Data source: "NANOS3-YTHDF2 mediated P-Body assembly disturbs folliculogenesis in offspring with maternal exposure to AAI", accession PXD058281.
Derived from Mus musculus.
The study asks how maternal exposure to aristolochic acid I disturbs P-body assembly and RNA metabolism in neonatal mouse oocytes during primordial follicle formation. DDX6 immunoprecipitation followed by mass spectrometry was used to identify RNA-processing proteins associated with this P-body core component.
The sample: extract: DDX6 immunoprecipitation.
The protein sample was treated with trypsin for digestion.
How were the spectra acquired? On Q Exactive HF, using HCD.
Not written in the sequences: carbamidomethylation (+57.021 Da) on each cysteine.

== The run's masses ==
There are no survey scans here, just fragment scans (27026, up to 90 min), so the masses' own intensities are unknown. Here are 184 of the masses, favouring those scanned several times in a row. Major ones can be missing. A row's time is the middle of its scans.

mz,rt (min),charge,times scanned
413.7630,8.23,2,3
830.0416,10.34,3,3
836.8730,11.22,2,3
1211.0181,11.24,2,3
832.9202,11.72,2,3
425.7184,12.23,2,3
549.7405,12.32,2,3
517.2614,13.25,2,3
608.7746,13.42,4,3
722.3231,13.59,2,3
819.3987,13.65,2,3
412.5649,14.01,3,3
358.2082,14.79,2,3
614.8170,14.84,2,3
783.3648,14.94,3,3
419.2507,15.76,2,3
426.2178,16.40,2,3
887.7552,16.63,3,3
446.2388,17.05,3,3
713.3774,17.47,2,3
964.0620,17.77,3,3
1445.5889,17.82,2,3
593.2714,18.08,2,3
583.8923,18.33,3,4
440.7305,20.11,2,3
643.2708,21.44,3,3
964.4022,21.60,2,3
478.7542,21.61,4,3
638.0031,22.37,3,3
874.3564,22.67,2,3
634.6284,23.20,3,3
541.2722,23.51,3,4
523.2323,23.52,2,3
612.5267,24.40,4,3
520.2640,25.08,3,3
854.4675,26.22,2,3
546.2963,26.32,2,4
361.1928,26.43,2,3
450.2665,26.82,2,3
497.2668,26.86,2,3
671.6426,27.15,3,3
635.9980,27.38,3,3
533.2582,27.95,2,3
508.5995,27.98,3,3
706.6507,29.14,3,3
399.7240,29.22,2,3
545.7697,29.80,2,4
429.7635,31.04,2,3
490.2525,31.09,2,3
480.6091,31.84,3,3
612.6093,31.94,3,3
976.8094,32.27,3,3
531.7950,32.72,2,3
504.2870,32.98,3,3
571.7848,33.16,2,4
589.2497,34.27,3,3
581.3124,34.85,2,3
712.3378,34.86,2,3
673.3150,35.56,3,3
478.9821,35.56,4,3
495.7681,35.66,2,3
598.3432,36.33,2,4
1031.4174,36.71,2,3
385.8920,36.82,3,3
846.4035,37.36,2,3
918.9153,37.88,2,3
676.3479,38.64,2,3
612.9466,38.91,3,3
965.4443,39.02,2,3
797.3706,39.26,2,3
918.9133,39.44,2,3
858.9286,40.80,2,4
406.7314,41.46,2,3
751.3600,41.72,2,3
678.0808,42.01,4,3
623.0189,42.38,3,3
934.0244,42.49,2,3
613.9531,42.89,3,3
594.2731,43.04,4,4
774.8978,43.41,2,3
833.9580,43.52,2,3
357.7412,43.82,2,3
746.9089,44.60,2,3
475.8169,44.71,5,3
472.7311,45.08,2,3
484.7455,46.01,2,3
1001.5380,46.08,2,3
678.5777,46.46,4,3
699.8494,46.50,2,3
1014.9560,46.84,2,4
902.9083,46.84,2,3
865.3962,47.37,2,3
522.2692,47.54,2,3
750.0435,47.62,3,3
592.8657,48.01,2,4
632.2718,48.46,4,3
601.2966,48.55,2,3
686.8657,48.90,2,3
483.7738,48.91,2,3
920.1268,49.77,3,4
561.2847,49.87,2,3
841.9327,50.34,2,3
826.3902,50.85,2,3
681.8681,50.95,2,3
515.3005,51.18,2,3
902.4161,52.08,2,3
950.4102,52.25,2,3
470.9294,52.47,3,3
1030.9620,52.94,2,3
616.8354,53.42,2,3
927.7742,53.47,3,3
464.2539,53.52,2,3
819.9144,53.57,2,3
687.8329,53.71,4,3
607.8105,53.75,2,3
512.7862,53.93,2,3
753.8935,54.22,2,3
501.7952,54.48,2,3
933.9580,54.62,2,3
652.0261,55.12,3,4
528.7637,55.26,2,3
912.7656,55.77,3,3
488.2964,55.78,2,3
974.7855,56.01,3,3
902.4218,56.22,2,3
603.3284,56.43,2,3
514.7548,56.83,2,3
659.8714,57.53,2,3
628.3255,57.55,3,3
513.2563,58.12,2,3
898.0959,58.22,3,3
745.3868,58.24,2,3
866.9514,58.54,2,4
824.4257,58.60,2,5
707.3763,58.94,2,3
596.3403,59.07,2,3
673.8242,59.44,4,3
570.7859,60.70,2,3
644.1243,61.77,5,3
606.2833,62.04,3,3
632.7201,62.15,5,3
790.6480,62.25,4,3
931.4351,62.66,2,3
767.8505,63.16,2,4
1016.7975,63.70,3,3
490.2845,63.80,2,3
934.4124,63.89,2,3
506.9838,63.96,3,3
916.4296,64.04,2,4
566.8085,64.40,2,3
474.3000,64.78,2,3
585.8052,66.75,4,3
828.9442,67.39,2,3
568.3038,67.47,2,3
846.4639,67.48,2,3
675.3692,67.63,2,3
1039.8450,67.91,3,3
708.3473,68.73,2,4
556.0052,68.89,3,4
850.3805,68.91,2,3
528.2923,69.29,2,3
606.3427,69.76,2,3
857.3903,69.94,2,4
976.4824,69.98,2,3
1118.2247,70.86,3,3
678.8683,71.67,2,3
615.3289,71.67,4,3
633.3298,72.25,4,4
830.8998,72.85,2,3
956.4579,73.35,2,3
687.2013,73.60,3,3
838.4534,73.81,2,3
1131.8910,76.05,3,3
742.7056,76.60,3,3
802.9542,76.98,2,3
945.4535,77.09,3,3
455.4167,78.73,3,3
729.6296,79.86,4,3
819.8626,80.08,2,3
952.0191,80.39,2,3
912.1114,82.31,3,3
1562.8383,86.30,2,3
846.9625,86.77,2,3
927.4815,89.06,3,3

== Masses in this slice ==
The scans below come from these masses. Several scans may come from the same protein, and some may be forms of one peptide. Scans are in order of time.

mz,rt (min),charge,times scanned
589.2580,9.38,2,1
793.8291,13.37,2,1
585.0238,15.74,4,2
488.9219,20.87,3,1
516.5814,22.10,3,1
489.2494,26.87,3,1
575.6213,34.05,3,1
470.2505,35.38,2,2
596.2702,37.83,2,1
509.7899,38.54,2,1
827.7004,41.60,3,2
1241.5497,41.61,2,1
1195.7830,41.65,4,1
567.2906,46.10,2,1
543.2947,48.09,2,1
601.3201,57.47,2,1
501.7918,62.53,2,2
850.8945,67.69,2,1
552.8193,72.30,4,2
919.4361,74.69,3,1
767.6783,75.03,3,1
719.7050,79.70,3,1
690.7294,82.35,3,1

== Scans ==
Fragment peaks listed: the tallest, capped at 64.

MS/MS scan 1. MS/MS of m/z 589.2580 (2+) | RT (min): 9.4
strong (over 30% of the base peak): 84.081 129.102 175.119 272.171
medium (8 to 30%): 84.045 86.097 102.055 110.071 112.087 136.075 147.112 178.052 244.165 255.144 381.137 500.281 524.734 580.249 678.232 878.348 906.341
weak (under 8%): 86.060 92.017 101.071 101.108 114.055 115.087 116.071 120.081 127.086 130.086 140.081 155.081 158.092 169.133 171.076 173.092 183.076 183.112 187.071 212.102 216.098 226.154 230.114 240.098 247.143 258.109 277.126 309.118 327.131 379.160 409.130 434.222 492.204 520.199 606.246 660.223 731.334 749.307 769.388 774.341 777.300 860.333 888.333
Fragment assignments: 175.119 [y1], 272.171 [y2], 500.281 [y4], 769.388 [y7], 524.734 [y10^2], 258.109 [b3], 409.130 [b4], 678.232 [b7], 777.300 [b8], 906.341 [b9], 158.092 [y1-NH3], 255.144 [y2-NH3], 183.076 [b2-H2O], 240.098 [b3-H2O], 660.223 [b7-H2O], 888.333 [b9-H2O], 102.055 [a1], 173.092 [a2], 230.114 [a3], 381.137 [a4], 749.307 [a8], 878.348 [a9], 580.249 [precursor-H2O^2], 127.086 [PG-CO internal], 155.081 [PG internal], 84.045 [immonium E-H2O], 112.087 [immonium R-NH3]
Call: EAGEPGDVEPR with a sodium ion in place of a proton (+21.982 Da); the site is not settled, 90%

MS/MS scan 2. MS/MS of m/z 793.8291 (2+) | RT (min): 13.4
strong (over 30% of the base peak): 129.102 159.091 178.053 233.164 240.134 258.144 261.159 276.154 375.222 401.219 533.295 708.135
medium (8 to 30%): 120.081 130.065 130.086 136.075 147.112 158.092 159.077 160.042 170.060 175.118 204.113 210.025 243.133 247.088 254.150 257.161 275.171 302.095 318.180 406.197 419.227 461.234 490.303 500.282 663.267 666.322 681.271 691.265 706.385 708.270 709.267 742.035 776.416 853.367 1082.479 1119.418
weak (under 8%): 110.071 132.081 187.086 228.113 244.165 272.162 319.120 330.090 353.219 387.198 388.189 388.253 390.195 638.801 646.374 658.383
Fragment assignments: 147.112 [y1], 275.171 [y2], 390.195 [y3], 461.234 [y4], 853.367 [y7], 1082.479 [y9], 129.102 [y1-H2O], 130.086 [y1-NH3], 257.161 [y2-H2O], 258.144 [y2-NH3], 319.120 [a2], 302.095 [DAD internal], 136.075 [immonium Y], 159.091 [immonium W]
Call: WCGTTQNYDADQK, 95%

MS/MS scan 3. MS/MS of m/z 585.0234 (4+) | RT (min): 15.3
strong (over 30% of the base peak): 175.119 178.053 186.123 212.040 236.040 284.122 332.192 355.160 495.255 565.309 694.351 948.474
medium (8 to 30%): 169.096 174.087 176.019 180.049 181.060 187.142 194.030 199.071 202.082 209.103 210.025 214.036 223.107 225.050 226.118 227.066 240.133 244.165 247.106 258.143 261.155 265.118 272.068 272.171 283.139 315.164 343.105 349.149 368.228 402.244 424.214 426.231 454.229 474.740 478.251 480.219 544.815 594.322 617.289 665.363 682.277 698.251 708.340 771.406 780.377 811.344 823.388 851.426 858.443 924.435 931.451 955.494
Fragment assignments: 332.192 [y3], 495.255 [y4], 594.322 [y5], 665.363 [y6], 780.377 [y7], 851.426 [y8], 948.474 [y9], 474.740 [y9^2], 202.082 [b2], 258.143 [y2-NH3], 315.164 [y3-NH3], 931.451 [y9-NH3], 174.087 [a2], 284.122 [PAD internal], 349.149 [YGQ internal], 355.160 [PADA internal], 454.229 [PADAV internal], 617.289 [PADAVY internal]
Call: NSSYAHGGLDSN[Deamidated]GKPADAVYGQK, 80% or none of these, 20%

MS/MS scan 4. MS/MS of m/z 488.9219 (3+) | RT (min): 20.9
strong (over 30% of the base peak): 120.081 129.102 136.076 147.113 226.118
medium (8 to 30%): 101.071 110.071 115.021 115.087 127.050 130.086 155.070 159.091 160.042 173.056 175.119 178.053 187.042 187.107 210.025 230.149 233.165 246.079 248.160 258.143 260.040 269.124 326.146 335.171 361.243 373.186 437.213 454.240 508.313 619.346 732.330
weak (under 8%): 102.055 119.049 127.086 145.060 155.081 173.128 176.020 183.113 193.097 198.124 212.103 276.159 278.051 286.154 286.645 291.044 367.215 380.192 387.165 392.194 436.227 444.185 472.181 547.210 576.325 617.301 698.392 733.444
Fragment assignments: 147.113 [y1], 248.160 [y2], 361.243 [y3], 508.313 [y4], 367.215 [y6^2], 454.240 [b5], 617.301 [b6], 732.330 [b7], 129.102 [y1-H2O], 130.086 [y1-NH3], 230.149 [y2-H2O], 619.346 [y5-NH3], 380.192 [b4-NH3], 436.227 [b5-H2O], 437.213 [b5-NH3], 269.124 [GPN internal], 326.146 [GPNG internal], 373.186 [PQF internal], 547.210 [PNGYD internal], 101.071 [immonium Q], 120.081 [immonium F], 136.076 [immonium Y]
Call: KGPNGYDPQFITK, 99%

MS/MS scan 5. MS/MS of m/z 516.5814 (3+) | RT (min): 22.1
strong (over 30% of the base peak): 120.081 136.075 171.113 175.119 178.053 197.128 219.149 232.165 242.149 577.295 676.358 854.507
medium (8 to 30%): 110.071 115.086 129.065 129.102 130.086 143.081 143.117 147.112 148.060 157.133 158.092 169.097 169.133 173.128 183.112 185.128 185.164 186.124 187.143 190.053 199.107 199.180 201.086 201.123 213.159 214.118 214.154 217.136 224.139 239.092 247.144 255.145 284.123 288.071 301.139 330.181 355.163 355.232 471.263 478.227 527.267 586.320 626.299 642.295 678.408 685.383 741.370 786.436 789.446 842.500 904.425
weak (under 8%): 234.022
Fragment assignments: 175.119 [y1], 527.267 [y4], 642.295 [y5], 741.370 [y6], 904.425 [y7], 242.149 [b2], 158.092 [y1-NH3], 224.139 [b2-H2O], 626.299 [b6-H2O], 214.154 [a2], 110.071 [immonium H], 136.075 [immonium Y]
Call: QLMAAEYVDSHQR, 99%

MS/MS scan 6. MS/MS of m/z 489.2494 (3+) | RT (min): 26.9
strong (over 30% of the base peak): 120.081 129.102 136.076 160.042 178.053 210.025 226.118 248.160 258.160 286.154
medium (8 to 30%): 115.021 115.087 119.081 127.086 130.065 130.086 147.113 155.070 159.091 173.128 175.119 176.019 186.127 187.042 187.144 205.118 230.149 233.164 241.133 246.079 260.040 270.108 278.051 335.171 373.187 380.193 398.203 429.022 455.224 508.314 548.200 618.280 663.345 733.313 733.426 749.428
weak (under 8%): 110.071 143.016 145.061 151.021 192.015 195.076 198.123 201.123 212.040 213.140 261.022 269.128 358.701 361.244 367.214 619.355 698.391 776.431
Compared with scan 4, this peptide measures about 0.98 Da heavier. Shared peaks include that scan's y1, y2, y3, y4 and y6^2. Moved by the same mass: scan 4's b5 to 455.224, b7 to 733.313.
Fragment assignments: 147.113 [y1], 248.160 [y2], 361.244 [y3], 508.314 [y4], 733.426 [y6], 367.214 [y6^2], 398.203 [b4], 455.224 [b5], 733.313 [b7], 129.102 [y1-H2O], 130.086 [y1-NH3], 230.149 [y2-H2O], 358.701 [y6-NH3^2], 380.193 [b4-H2O], 270.108 [GPN[Deamidated] internal], 373.187 [PQF internal], 548.200 [PN[Deamidated]GYD internal], 120.081 [immonium F], 136.076 [immonium Y]
Call: KGPN[Deamidated]GYDPQFITK, 95%

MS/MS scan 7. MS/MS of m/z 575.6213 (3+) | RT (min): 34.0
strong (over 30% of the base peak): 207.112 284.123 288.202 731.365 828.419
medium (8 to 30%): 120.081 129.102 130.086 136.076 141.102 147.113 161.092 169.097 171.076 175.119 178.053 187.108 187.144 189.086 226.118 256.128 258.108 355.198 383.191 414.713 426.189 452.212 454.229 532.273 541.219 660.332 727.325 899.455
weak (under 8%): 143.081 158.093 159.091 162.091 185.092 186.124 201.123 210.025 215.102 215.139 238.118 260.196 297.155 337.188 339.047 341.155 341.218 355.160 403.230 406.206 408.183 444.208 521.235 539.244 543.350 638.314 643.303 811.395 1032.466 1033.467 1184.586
Fragment assignments: 175.119 [y1], 288.202 [y2], 403.230 [y3], 532.273 [y4], 660.332 [y5], 731.365 [y6], 828.419 [y7], 414.713 [y7^2], 899.455 [y8], 1184.586 [y11], 189.086 [b2], 444.208 [b5], 727.325 [b8], 158.093 [y1-NH3], 643.303 [y5-NH3], 811.395 [y7-NH3], 171.076 [b2-H2O], 258.108 [b3-H2O], 355.160 [b4-H2O], 161.092 [a2], 141.102 [PA-CO internal], 169.097 [PA internal], 185.092 [SP internal], 187.108 [DV-CO internal], 215.102 [DV internal], 238.118 [SPA-H2O internal], 256.128 [SPA internal], 284.123 [PAD internal], 297.155 [PAQ internal], 337.188 [PAPA internal], 383.191 [PADV internal], 452.212 [PAPAD internal], 454.229 [PADVA internal]
Call: STSPAPADVAPAQEDLR, 99%

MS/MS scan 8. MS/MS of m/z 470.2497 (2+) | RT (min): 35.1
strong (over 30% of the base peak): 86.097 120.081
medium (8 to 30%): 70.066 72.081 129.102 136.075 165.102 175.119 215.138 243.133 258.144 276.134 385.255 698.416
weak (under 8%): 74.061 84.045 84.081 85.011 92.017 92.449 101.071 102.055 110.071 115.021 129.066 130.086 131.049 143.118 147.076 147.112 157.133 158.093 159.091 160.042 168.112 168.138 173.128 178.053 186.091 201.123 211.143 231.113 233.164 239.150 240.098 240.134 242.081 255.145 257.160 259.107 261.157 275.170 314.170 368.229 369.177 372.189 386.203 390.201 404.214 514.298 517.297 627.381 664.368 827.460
Fragment assignments: 147.112 [y1], 275.170 [y2], 404.214 [y3], 517.297 [y4], 664.368 [y5], 276.134 [b2], 129.102 [y1-H2O], 130.086 [y1-NH3], 257.160 [y2-H2O], 258.144 [y2-NH3], 386.203 [y3-H2O], 259.107 [b2-NH3], 233.164 [FL-CO internal], 261.157 [FL internal], 372.189 [FLE-H2O internal], 390.201 [FLE internal], 84.045 [immonium E-H2O], 84.081 [immonium K-NH3], 86.097 [immonium L/I], 101.071 [immonium Q], 102.055 [immonium E], 120.081 [immonium F]
Call: FQFLEQK, 99%
Probably co-isolated: LELAEPLR [z=2] - 175.119 [y1], 243.133 [b2], 385.255 [y3], 514.298 [y4], 698.416 [y6], 827.460 [y7]

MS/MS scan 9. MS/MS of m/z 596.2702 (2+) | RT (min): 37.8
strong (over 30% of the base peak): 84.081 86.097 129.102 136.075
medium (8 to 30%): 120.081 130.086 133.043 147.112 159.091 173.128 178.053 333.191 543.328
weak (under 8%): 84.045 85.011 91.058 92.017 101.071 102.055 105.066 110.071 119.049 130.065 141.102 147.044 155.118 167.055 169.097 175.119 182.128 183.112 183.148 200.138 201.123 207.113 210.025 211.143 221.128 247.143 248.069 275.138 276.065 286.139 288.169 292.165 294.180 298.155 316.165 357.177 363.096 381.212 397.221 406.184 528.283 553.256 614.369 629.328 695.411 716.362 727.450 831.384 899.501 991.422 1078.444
Fragment assignments: 147.112 [y1], 294.180 [y2], 381.212 [y3], 528.283 [y4], 629.328 [y5], 716.362 [y6], 831.384 [y7], 991.422 [y8], 1078.444 [y9], 201.123 [b2], 129.102 [y1-H2O], 130.086 [y1-NH3], 183.112 [b2-H2O], 173.128 [a2], 363.096 [SCD internal], 84.081 [immonium K-NH3], 86.097 [immonium L/I], 120.081 [immonium F], 133.043 [immonium C(cam)]
Call: LSCDSTFSFK, 99%

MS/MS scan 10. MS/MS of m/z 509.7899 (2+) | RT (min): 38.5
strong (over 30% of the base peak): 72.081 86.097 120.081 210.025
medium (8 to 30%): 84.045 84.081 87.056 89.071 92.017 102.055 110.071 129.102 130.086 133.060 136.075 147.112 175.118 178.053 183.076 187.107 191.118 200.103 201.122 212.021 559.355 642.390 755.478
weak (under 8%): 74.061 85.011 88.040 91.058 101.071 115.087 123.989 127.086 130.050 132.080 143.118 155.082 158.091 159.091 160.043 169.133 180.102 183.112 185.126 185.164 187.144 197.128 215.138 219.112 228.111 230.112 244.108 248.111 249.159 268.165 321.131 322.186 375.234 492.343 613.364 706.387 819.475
Fragment assignments: 175.118 [y1], 375.234 [y3], 559.355 [y5], 706.387 [y6], 819.475 [y7], 200.103 [b2], 158.091 [y1-NH3], 642.390 [y6-CH4SO], 755.478 [y7-CH4SO], 183.076 [b2-NH3], 84.045 [immonium Q-NH3], 86.097 [immonium L/I], 101.071 [immonium Q]
Call: AQLM[Oxidation]ALLSR, 99%

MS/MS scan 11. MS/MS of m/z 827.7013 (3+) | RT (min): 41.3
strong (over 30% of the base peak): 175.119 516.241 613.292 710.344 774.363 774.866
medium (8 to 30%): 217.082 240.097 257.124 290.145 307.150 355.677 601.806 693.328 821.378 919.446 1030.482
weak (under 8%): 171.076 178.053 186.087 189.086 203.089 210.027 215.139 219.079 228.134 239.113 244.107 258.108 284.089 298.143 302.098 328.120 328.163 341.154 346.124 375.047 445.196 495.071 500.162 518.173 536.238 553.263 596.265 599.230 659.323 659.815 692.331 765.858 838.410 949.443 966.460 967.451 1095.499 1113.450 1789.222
Fragment assignments: 175.119 [y1], 290.145 [y2], 516.241 [y4], 613.292 [y5], 307.150 [y5^2], 710.344 [y6], 355.677 [y6^2], 838.410 [y7], 966.460 [y8], 1095.499 [y9], 217.082 [b2], 346.124 [b3], 518.173 [b5], 596.265 [y5-NH3], 298.143 [y5-H2O^2], 692.331 [y6-H2O], 821.378 [y7-NH3], 949.443 [y8-NH3], 500.162 [b5-H2O], 599.230 [b6-H2O], 189.086 [a2], 186.087 [GQ internal], 228.134 [VQ internal], 240.097 [EQ-H2O internal], 244.107 [GW internal], 257.124 [QQ internal], 258.108 [EQ internal], 284.089 [EGD-H2O internal], 302.098 [EGD internal], 328.163 [QAAG internal], 536.238 [PPPED internal]
Call: SEEGDVQAAGQAGWEQQPPPEDR, 99%

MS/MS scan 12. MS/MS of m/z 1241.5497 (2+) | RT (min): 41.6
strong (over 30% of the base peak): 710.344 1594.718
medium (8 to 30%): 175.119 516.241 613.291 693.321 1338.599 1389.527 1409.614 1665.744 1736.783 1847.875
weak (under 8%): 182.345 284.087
Fragment assignments: 175.119 [y1], 516.241 [y4], 613.291 [y5], 710.344 [y6], 1338.599 [y11], 1594.718 [y14], 1665.744 [y15], 1736.783 [y16], 693.321 [y6-NH3]
Call: SEEGDVQAAGQAGWEQQPPPEDR selected as M+1, 90%

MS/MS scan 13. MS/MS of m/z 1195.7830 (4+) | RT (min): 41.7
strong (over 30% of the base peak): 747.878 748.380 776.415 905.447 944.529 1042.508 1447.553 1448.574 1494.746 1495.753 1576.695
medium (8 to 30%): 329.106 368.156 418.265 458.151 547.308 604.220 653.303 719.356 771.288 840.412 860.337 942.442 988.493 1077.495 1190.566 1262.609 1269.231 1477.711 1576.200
Fragment assignments: none
Call: no peptide assigned

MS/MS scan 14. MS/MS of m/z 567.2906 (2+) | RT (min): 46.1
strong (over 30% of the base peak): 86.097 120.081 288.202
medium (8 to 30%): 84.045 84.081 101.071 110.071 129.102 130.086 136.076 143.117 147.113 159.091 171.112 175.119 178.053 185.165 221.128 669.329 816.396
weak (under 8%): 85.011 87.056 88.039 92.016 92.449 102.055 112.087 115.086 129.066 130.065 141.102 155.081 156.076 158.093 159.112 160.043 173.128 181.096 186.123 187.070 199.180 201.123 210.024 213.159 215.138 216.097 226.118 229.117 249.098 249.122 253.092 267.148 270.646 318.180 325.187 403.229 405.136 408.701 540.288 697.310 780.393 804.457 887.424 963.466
Fragment assignments: 175.119 [y1], 288.202 [y2], 403.229 [y3], 540.288 [y4], 270.646 [y4^2], 669.329 [y5], 816.396 [y6], 408.701 [y6^2], 963.466 [y7], 171.112 [b2], 318.180 [b3], 158.093 [y1-NH3], 143.117 [a2], 201.123 [DL-CO internal], 229.117 [DL internal], 253.092 [HD internal], 84.045 [immonium E-H2O], 86.097 [immonium L/I], 88.039 [immonium D], 102.055 [immonium E], 110.071 [immonium H], 112.087 [immonium R-NH3], 120.081 [immonium F]
Call: GLFFEHDLR, 99%

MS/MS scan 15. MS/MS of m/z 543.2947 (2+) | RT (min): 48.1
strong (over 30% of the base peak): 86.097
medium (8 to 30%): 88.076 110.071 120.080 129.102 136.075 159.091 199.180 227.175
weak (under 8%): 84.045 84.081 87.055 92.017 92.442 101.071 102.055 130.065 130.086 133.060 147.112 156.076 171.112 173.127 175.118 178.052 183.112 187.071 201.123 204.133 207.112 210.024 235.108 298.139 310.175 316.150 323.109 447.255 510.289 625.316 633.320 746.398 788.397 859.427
Fragment assignments: 147.112 [y1], 310.175 [y2], 510.289 [y4], 625.316 [y5], 227.175 [b2], 129.102 [y1-H2O], 130.086 [y1-NH3], 199.180 [a2], 173.127 [SL-CO internal], 183.112 [SL-H2O internal], 201.123 [SL internal], 207.112 [AY-CO internal], 235.108 [AY internal], 298.139 [N[Deamidated]SL-H2O internal], 316.150 [N[Deamidated]SL internal], 84.081 [immonium K-NH3], 86.097 [immonium L/I], 136.075 [immonium Y]
Call: LLAYN[Deamidated]SLYK, 85% or none of these, 15%

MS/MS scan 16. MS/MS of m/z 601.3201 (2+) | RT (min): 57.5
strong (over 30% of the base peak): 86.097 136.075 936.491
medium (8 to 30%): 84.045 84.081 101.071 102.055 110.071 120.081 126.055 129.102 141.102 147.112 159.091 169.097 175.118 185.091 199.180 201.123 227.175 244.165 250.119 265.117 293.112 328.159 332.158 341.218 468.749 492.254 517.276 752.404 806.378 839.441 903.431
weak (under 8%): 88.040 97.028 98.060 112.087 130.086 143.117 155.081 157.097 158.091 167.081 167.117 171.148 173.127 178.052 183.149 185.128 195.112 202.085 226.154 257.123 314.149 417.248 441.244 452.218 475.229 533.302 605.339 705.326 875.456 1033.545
Fragment assignments: 175.118 [y1], 492.254 [y4], 605.339 [y5], 752.404 [y6], 839.441 [y7], 936.491 [y8], 468.749 [y8^2], 1033.545 [y9], 517.276 [y9^2], 169.097 [b2], 158.091 [y1-NH3], 475.229 [y4-NH3], 141.102 [a2], 155.081 [PG internal], 157.097 [PS-CO internal], 167.081 [PS-H2O internal], 167.117 [PP-CO internal], 185.091 [PS internal], 195.112 [PP internal], 314.149 [PSF-H2O internal], 332.158 [PSF internal], 86.097 [immonium L/I], 112.087 [immonium R-NH3], 120.081 [immonium F], 136.075 [immonium Y]
Call: PAPPSFLPGYR, 99%

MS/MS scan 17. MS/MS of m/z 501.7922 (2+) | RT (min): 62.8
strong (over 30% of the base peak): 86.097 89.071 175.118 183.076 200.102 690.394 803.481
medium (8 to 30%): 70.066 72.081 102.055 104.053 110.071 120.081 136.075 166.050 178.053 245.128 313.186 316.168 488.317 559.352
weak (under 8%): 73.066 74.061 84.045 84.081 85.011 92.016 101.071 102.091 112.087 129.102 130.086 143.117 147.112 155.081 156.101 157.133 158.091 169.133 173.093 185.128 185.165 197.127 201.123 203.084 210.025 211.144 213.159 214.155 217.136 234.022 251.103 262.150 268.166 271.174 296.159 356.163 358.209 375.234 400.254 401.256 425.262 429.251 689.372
Compared with scan 10, this peptide measures about 16.00 Da lighter. The peaks in common include that scan's b2, y1, y3 and y5. Moved by the same mass: scan 10's y6 to 690.394, y7 to 803.481.
Fragment assignments: 175.118 [y1], 262.150 [y2], 375.234 [y3], 488.317 [y4], 559.352 [y5], 690.394 [y6], 803.481 [y7], 200.102 [b2], 313.186 [b3], 158.091 [y1-NH3], 358.209 [y3-NH3], 271.174 [y5-H2O^2], 183.076 [b2-NH3], 296.159 [b3-NH3], 157.133 [AL-CO internal], 185.128 [AL internal], 201.123 [LS internal], 203.084 [MA internal], 316.168 [LMA internal], 429.251 [LMAL internal], 84.045 [immonium Q-NH3], 86.097 [immonium L/I], 101.071 [immonium Q], 104.053 [immonium M], 112.087 [immonium R-NH3]
Call: AQLMALLSR, 99%

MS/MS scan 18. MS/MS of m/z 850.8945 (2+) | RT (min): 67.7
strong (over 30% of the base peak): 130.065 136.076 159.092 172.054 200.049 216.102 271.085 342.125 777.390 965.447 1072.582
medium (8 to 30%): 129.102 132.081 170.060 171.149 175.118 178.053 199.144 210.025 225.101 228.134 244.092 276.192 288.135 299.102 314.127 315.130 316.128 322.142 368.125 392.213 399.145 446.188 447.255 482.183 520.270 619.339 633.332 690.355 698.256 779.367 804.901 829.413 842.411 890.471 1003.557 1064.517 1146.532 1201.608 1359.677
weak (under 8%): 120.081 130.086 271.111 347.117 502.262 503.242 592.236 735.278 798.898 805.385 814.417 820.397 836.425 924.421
Fragment assignments: 392.213 [y4], 520.270 [y5], 619.339 [y6], 779.367 [y7], 965.447 [y8], 1064.517 [y9], 316.128 [b2], 129.102 [y1-H2O], 130.086 [y1-NH3], 502.262 [y5-H2O], 503.242 [y5-NH3], 288.135 [a2], 322.142 [SAY internal], 446.188 [VWC internal], 136.076 [immonium Y], 159.092 [immonium W]
Call: WESAYVWCVQGTSK, 90%

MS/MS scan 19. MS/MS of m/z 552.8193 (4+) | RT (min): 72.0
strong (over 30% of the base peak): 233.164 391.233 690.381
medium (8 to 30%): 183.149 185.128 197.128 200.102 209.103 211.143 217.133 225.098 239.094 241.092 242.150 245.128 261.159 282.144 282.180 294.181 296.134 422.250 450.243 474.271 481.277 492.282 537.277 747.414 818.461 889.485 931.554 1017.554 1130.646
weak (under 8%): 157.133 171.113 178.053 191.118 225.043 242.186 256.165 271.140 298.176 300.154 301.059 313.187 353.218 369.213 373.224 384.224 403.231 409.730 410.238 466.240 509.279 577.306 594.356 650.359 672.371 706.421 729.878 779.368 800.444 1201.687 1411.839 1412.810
Fragment assignments: 294.181 [y2], 391.233 [y3], 492.282 [y4], 690.381 [y6], 818.461 [y7], 931.554 [y8], 1130.646 [y10], 1201.687 [y11], 1411.839 [y13], 706.421 [y13^2], 261.159 [b2], 403.231 [b4], 373.224 [y3-H2O], 474.271 [y4-H2O], 672.371 [y6-H2O], 233.164 [a2], 157.133 [LA-CO internal], 171.113 [AV internal], 183.149 [PL-CO internal], 185.128 [LA internal], 200.102 [AQ internal], 209.103 [AH internal], 211.143 [PL internal], 217.133 [PF-CO internal], 225.098 [HS internal], 242.150 [QL internal], 242.186 [LK internal], 245.128 [PF internal], 256.165 [LAA internal], 271.140 [AAQ internal], 282.144 [PTT-H2O internal], 282.180 [PLA internal], 296.134 [AHS internal], 298.176 [SPL internal], 300.154 [PTT internal], 313.187 [AQL internal], 353.218 [PLAA internal], 369.213 [SPLA internal], 384.224 [LAAQ internal], 481.277 [PLAAQ internal], 594.356 [PLAAQL internal]
Call: FLAAVAHSPLAAQLKPTTPFK, 99%

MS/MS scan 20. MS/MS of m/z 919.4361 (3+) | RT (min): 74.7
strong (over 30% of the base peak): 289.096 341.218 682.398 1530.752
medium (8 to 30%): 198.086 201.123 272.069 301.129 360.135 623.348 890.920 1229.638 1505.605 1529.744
Fragment assignments: 341.218 [y3], 623.348 [y6], 289.096 [b2], 272.069 [b2-NH3]
Call: CQTSQSIDDYLSWYQQKPGQPPK selected as M+2, 60% or none of these, 40%

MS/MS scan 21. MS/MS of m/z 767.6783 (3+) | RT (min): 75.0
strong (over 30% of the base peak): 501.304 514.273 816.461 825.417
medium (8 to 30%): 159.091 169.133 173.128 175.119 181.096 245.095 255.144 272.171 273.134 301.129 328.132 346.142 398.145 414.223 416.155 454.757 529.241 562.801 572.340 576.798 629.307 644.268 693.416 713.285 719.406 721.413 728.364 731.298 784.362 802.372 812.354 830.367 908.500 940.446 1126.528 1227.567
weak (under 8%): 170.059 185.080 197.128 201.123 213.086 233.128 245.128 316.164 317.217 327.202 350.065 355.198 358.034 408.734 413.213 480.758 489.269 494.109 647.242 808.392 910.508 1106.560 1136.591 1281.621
Fragment assignments: 175.119 [y1], 272.171 [y2], 514.273 [y4], 728.364 [y6], 825.417 [y7], 413.213 [y7^2], 940.446 [y8], 1126.528 [y9], 1227.567 [y10], 301.129 [b2], 416.155 [b3], 529.241 [b4], 644.268 [b5], 731.298 [b6], 830.367 [b7], 255.144 [y2-NH3], 808.392 [y7-NH3], 398.145 [b3-H2O], 713.285 [b6-H2O], 812.354 [b7-H2O], 273.134 [a2], 802.372 [a7], 169.133 [VP-CO internal], 197.128 [VP internal], 213.086 [DP internal], 245.095 [PM[Oxidation] internal], 328.132 [PM[Oxidation]T-H2O internal], 346.142 [PM[Oxidation]T internal], 159.091 [immonium W]
Call: HYDLDSVPM[Oxidation]TWDPVDQNPR, 99%

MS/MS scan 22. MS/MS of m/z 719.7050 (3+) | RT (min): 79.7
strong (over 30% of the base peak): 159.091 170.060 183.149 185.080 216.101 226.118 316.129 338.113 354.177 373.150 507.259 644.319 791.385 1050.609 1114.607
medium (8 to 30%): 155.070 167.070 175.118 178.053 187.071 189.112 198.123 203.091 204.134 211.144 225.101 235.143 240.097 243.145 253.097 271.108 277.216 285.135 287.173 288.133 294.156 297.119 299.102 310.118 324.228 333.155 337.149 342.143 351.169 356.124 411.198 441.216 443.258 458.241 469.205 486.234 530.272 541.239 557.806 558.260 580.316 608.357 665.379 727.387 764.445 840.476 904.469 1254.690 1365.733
Fragment assignments: 204.134 [y2], 351.169 [y3], 507.259 [y5], 644.319 [y6], 791.385 [y7], 904.469 [y8], 1114.607 [y10], 557.806 [y10^2], 316.129 [b2], 373.150 [b3], 486.234 [b4], 287.173 [y3-CH4SO], 443.258 [y5-CH4SO], 580.316 [y6-CH4SO], 727.387 [y7-CH4SO], 840.476 [y8-CH4SO], 1050.609 [y10-CH4SO], 1254.690 [y12-CH4SO], 288.133 [a2], 458.241 [a4], 294.156 [HGV internal], 324.228 [PII internal], 333.155 [QGF internal], 354.177 [PQQ internal], 411.198 [PQQG internal], 608.357 [PIIFH internal], 665.379 [PIIFHG internal], 159.091 [immonium W]
Call: WEGLPQQGFPIIFHGVM[Oxidation]GK, 99%

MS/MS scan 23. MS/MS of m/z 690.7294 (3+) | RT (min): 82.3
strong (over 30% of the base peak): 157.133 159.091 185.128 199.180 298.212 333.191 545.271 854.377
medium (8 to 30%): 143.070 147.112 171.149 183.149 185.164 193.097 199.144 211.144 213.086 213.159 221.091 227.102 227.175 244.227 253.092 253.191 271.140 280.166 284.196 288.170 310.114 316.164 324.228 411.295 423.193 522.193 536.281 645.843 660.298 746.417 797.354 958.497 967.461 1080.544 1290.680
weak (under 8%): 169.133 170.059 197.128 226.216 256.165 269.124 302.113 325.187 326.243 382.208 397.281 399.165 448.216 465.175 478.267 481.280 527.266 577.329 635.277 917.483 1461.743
Fragment assignments: 147.112 [y1], 333.191 [y2], 448.216 [y3], 545.271 [y4], 660.298 [y5], 797.354 [y6], 854.377 [y7], 967.461 [y8], 1080.544 [y9], 1290.680 [y11], 645.843 [y11^2], 1461.743 [y13], 185.128 [b2], 298.212 [b3], 411.295 [b4], 316.164 [y2-NH3], 157.133 [a2], 171.149 [VV-CO internal], 183.149 [PL-CO internal], 185.164 [IV-CO internal], 199.144 [VV internal], 199.180 [LL-CO internal], 211.144 [PL internal], 213.086 [DP internal], 213.159 [IV internal], 227.175 [LL internal], 253.092 [HD internal], 256.165 [VVG internal], 269.124 [GNP internal], 271.140 [VGN internal], 284.196 [LLG internal], 302.113 [DW internal], 310.114 [GHD internal], 324.228 [PLL internal], 325.187 [NPL internal], 326.243 [LIV internal], 382.208 [GNPL internal], 397.281 [LLLG internal], 399.165 [PDW internal], 159.091 [immonium W]
Call: ALLIVVGNPLLLGHDPDWK, 99%

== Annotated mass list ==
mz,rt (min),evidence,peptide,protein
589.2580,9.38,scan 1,EAGEPGDVEPR with a sodium ion in place of a proton (+21.982 Da); the site is not settled,G3bp1
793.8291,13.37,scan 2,WCGTTQNYDADQK,Fn1
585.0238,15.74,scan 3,NSSYAHGGLDSN[Deamidated]GKPADAVYGQK (uncertain),"G3bp1, if the peptide is right"
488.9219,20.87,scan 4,KGPNGYDPQFITK,Mov10
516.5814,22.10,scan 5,QLMAAEYVDSHQR,Zar1
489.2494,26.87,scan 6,KGPN[Deamidated]GYDPQFITK,Mov10
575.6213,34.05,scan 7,STSPAPADVAPAQEDLR,G3bp1
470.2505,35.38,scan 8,FQFLEQK,Zar1
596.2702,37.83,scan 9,LSCDSTFSFK,Zar1
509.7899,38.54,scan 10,AQLM[Oxidation]ALLSR,Zar1
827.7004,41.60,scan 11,SEEGDVQAAGQAGWEQQPPPEDR,Zar1
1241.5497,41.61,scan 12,SEEGDVQAAGQAGWEQQPPPEDR selected as M+1,Zar1
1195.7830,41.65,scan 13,not assigned,-
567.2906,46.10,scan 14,GLFFEHDLR,Casc3
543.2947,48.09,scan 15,LLAYN[Deamidated]SLYK,Mov10
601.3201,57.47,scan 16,PAPPSFLPGYR,Zar1
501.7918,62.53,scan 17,AQLMALLSR,Zar1
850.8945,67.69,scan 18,WESAYVWCVQGTSK,Zar1
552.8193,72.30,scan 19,FLAAVAHSPLAAQLKPTTPFK,Mov10
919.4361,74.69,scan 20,CQTSQSIDDYLSWYQQKPGQPPK selected as M+2 (uncertain),-
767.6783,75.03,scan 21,HYDLDSVPM[Oxidation]TWDPVDQNPR,Mov10
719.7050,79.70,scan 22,WEGLPQQGFPIIFHGVM[Oxidation]GK,Mov10
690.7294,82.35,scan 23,ALLIVVGNPLLLGHDPDWK,Mov10

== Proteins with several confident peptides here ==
- Scans 1 and 7: 2 peptides of Ras GTPase-activating protein-binding protein 1 (G3bp1, P97855). These scans cover residues 229-245 and 319-329 of its 465 residues. Scan 3 may belong here too.
- Scans 4, 6, 15, 19, 21, 22 and 23: 6 peptides of Putative helicase MOV-10 (Mov10, P23249). These scans cover residues 237-257, 358-376, 707-728, 767-785 and 915-933 of its 1004 residues.
- Scans 5, 8, 9, 10, 11, 12, 16, 17 and 18: 7 peptides of Zygote arrest protein 1 (Zar1, Q80SU3). These scans cover residues 33-65, 186-208, 257-263, 276-289 and 349-358 of its 361 residues.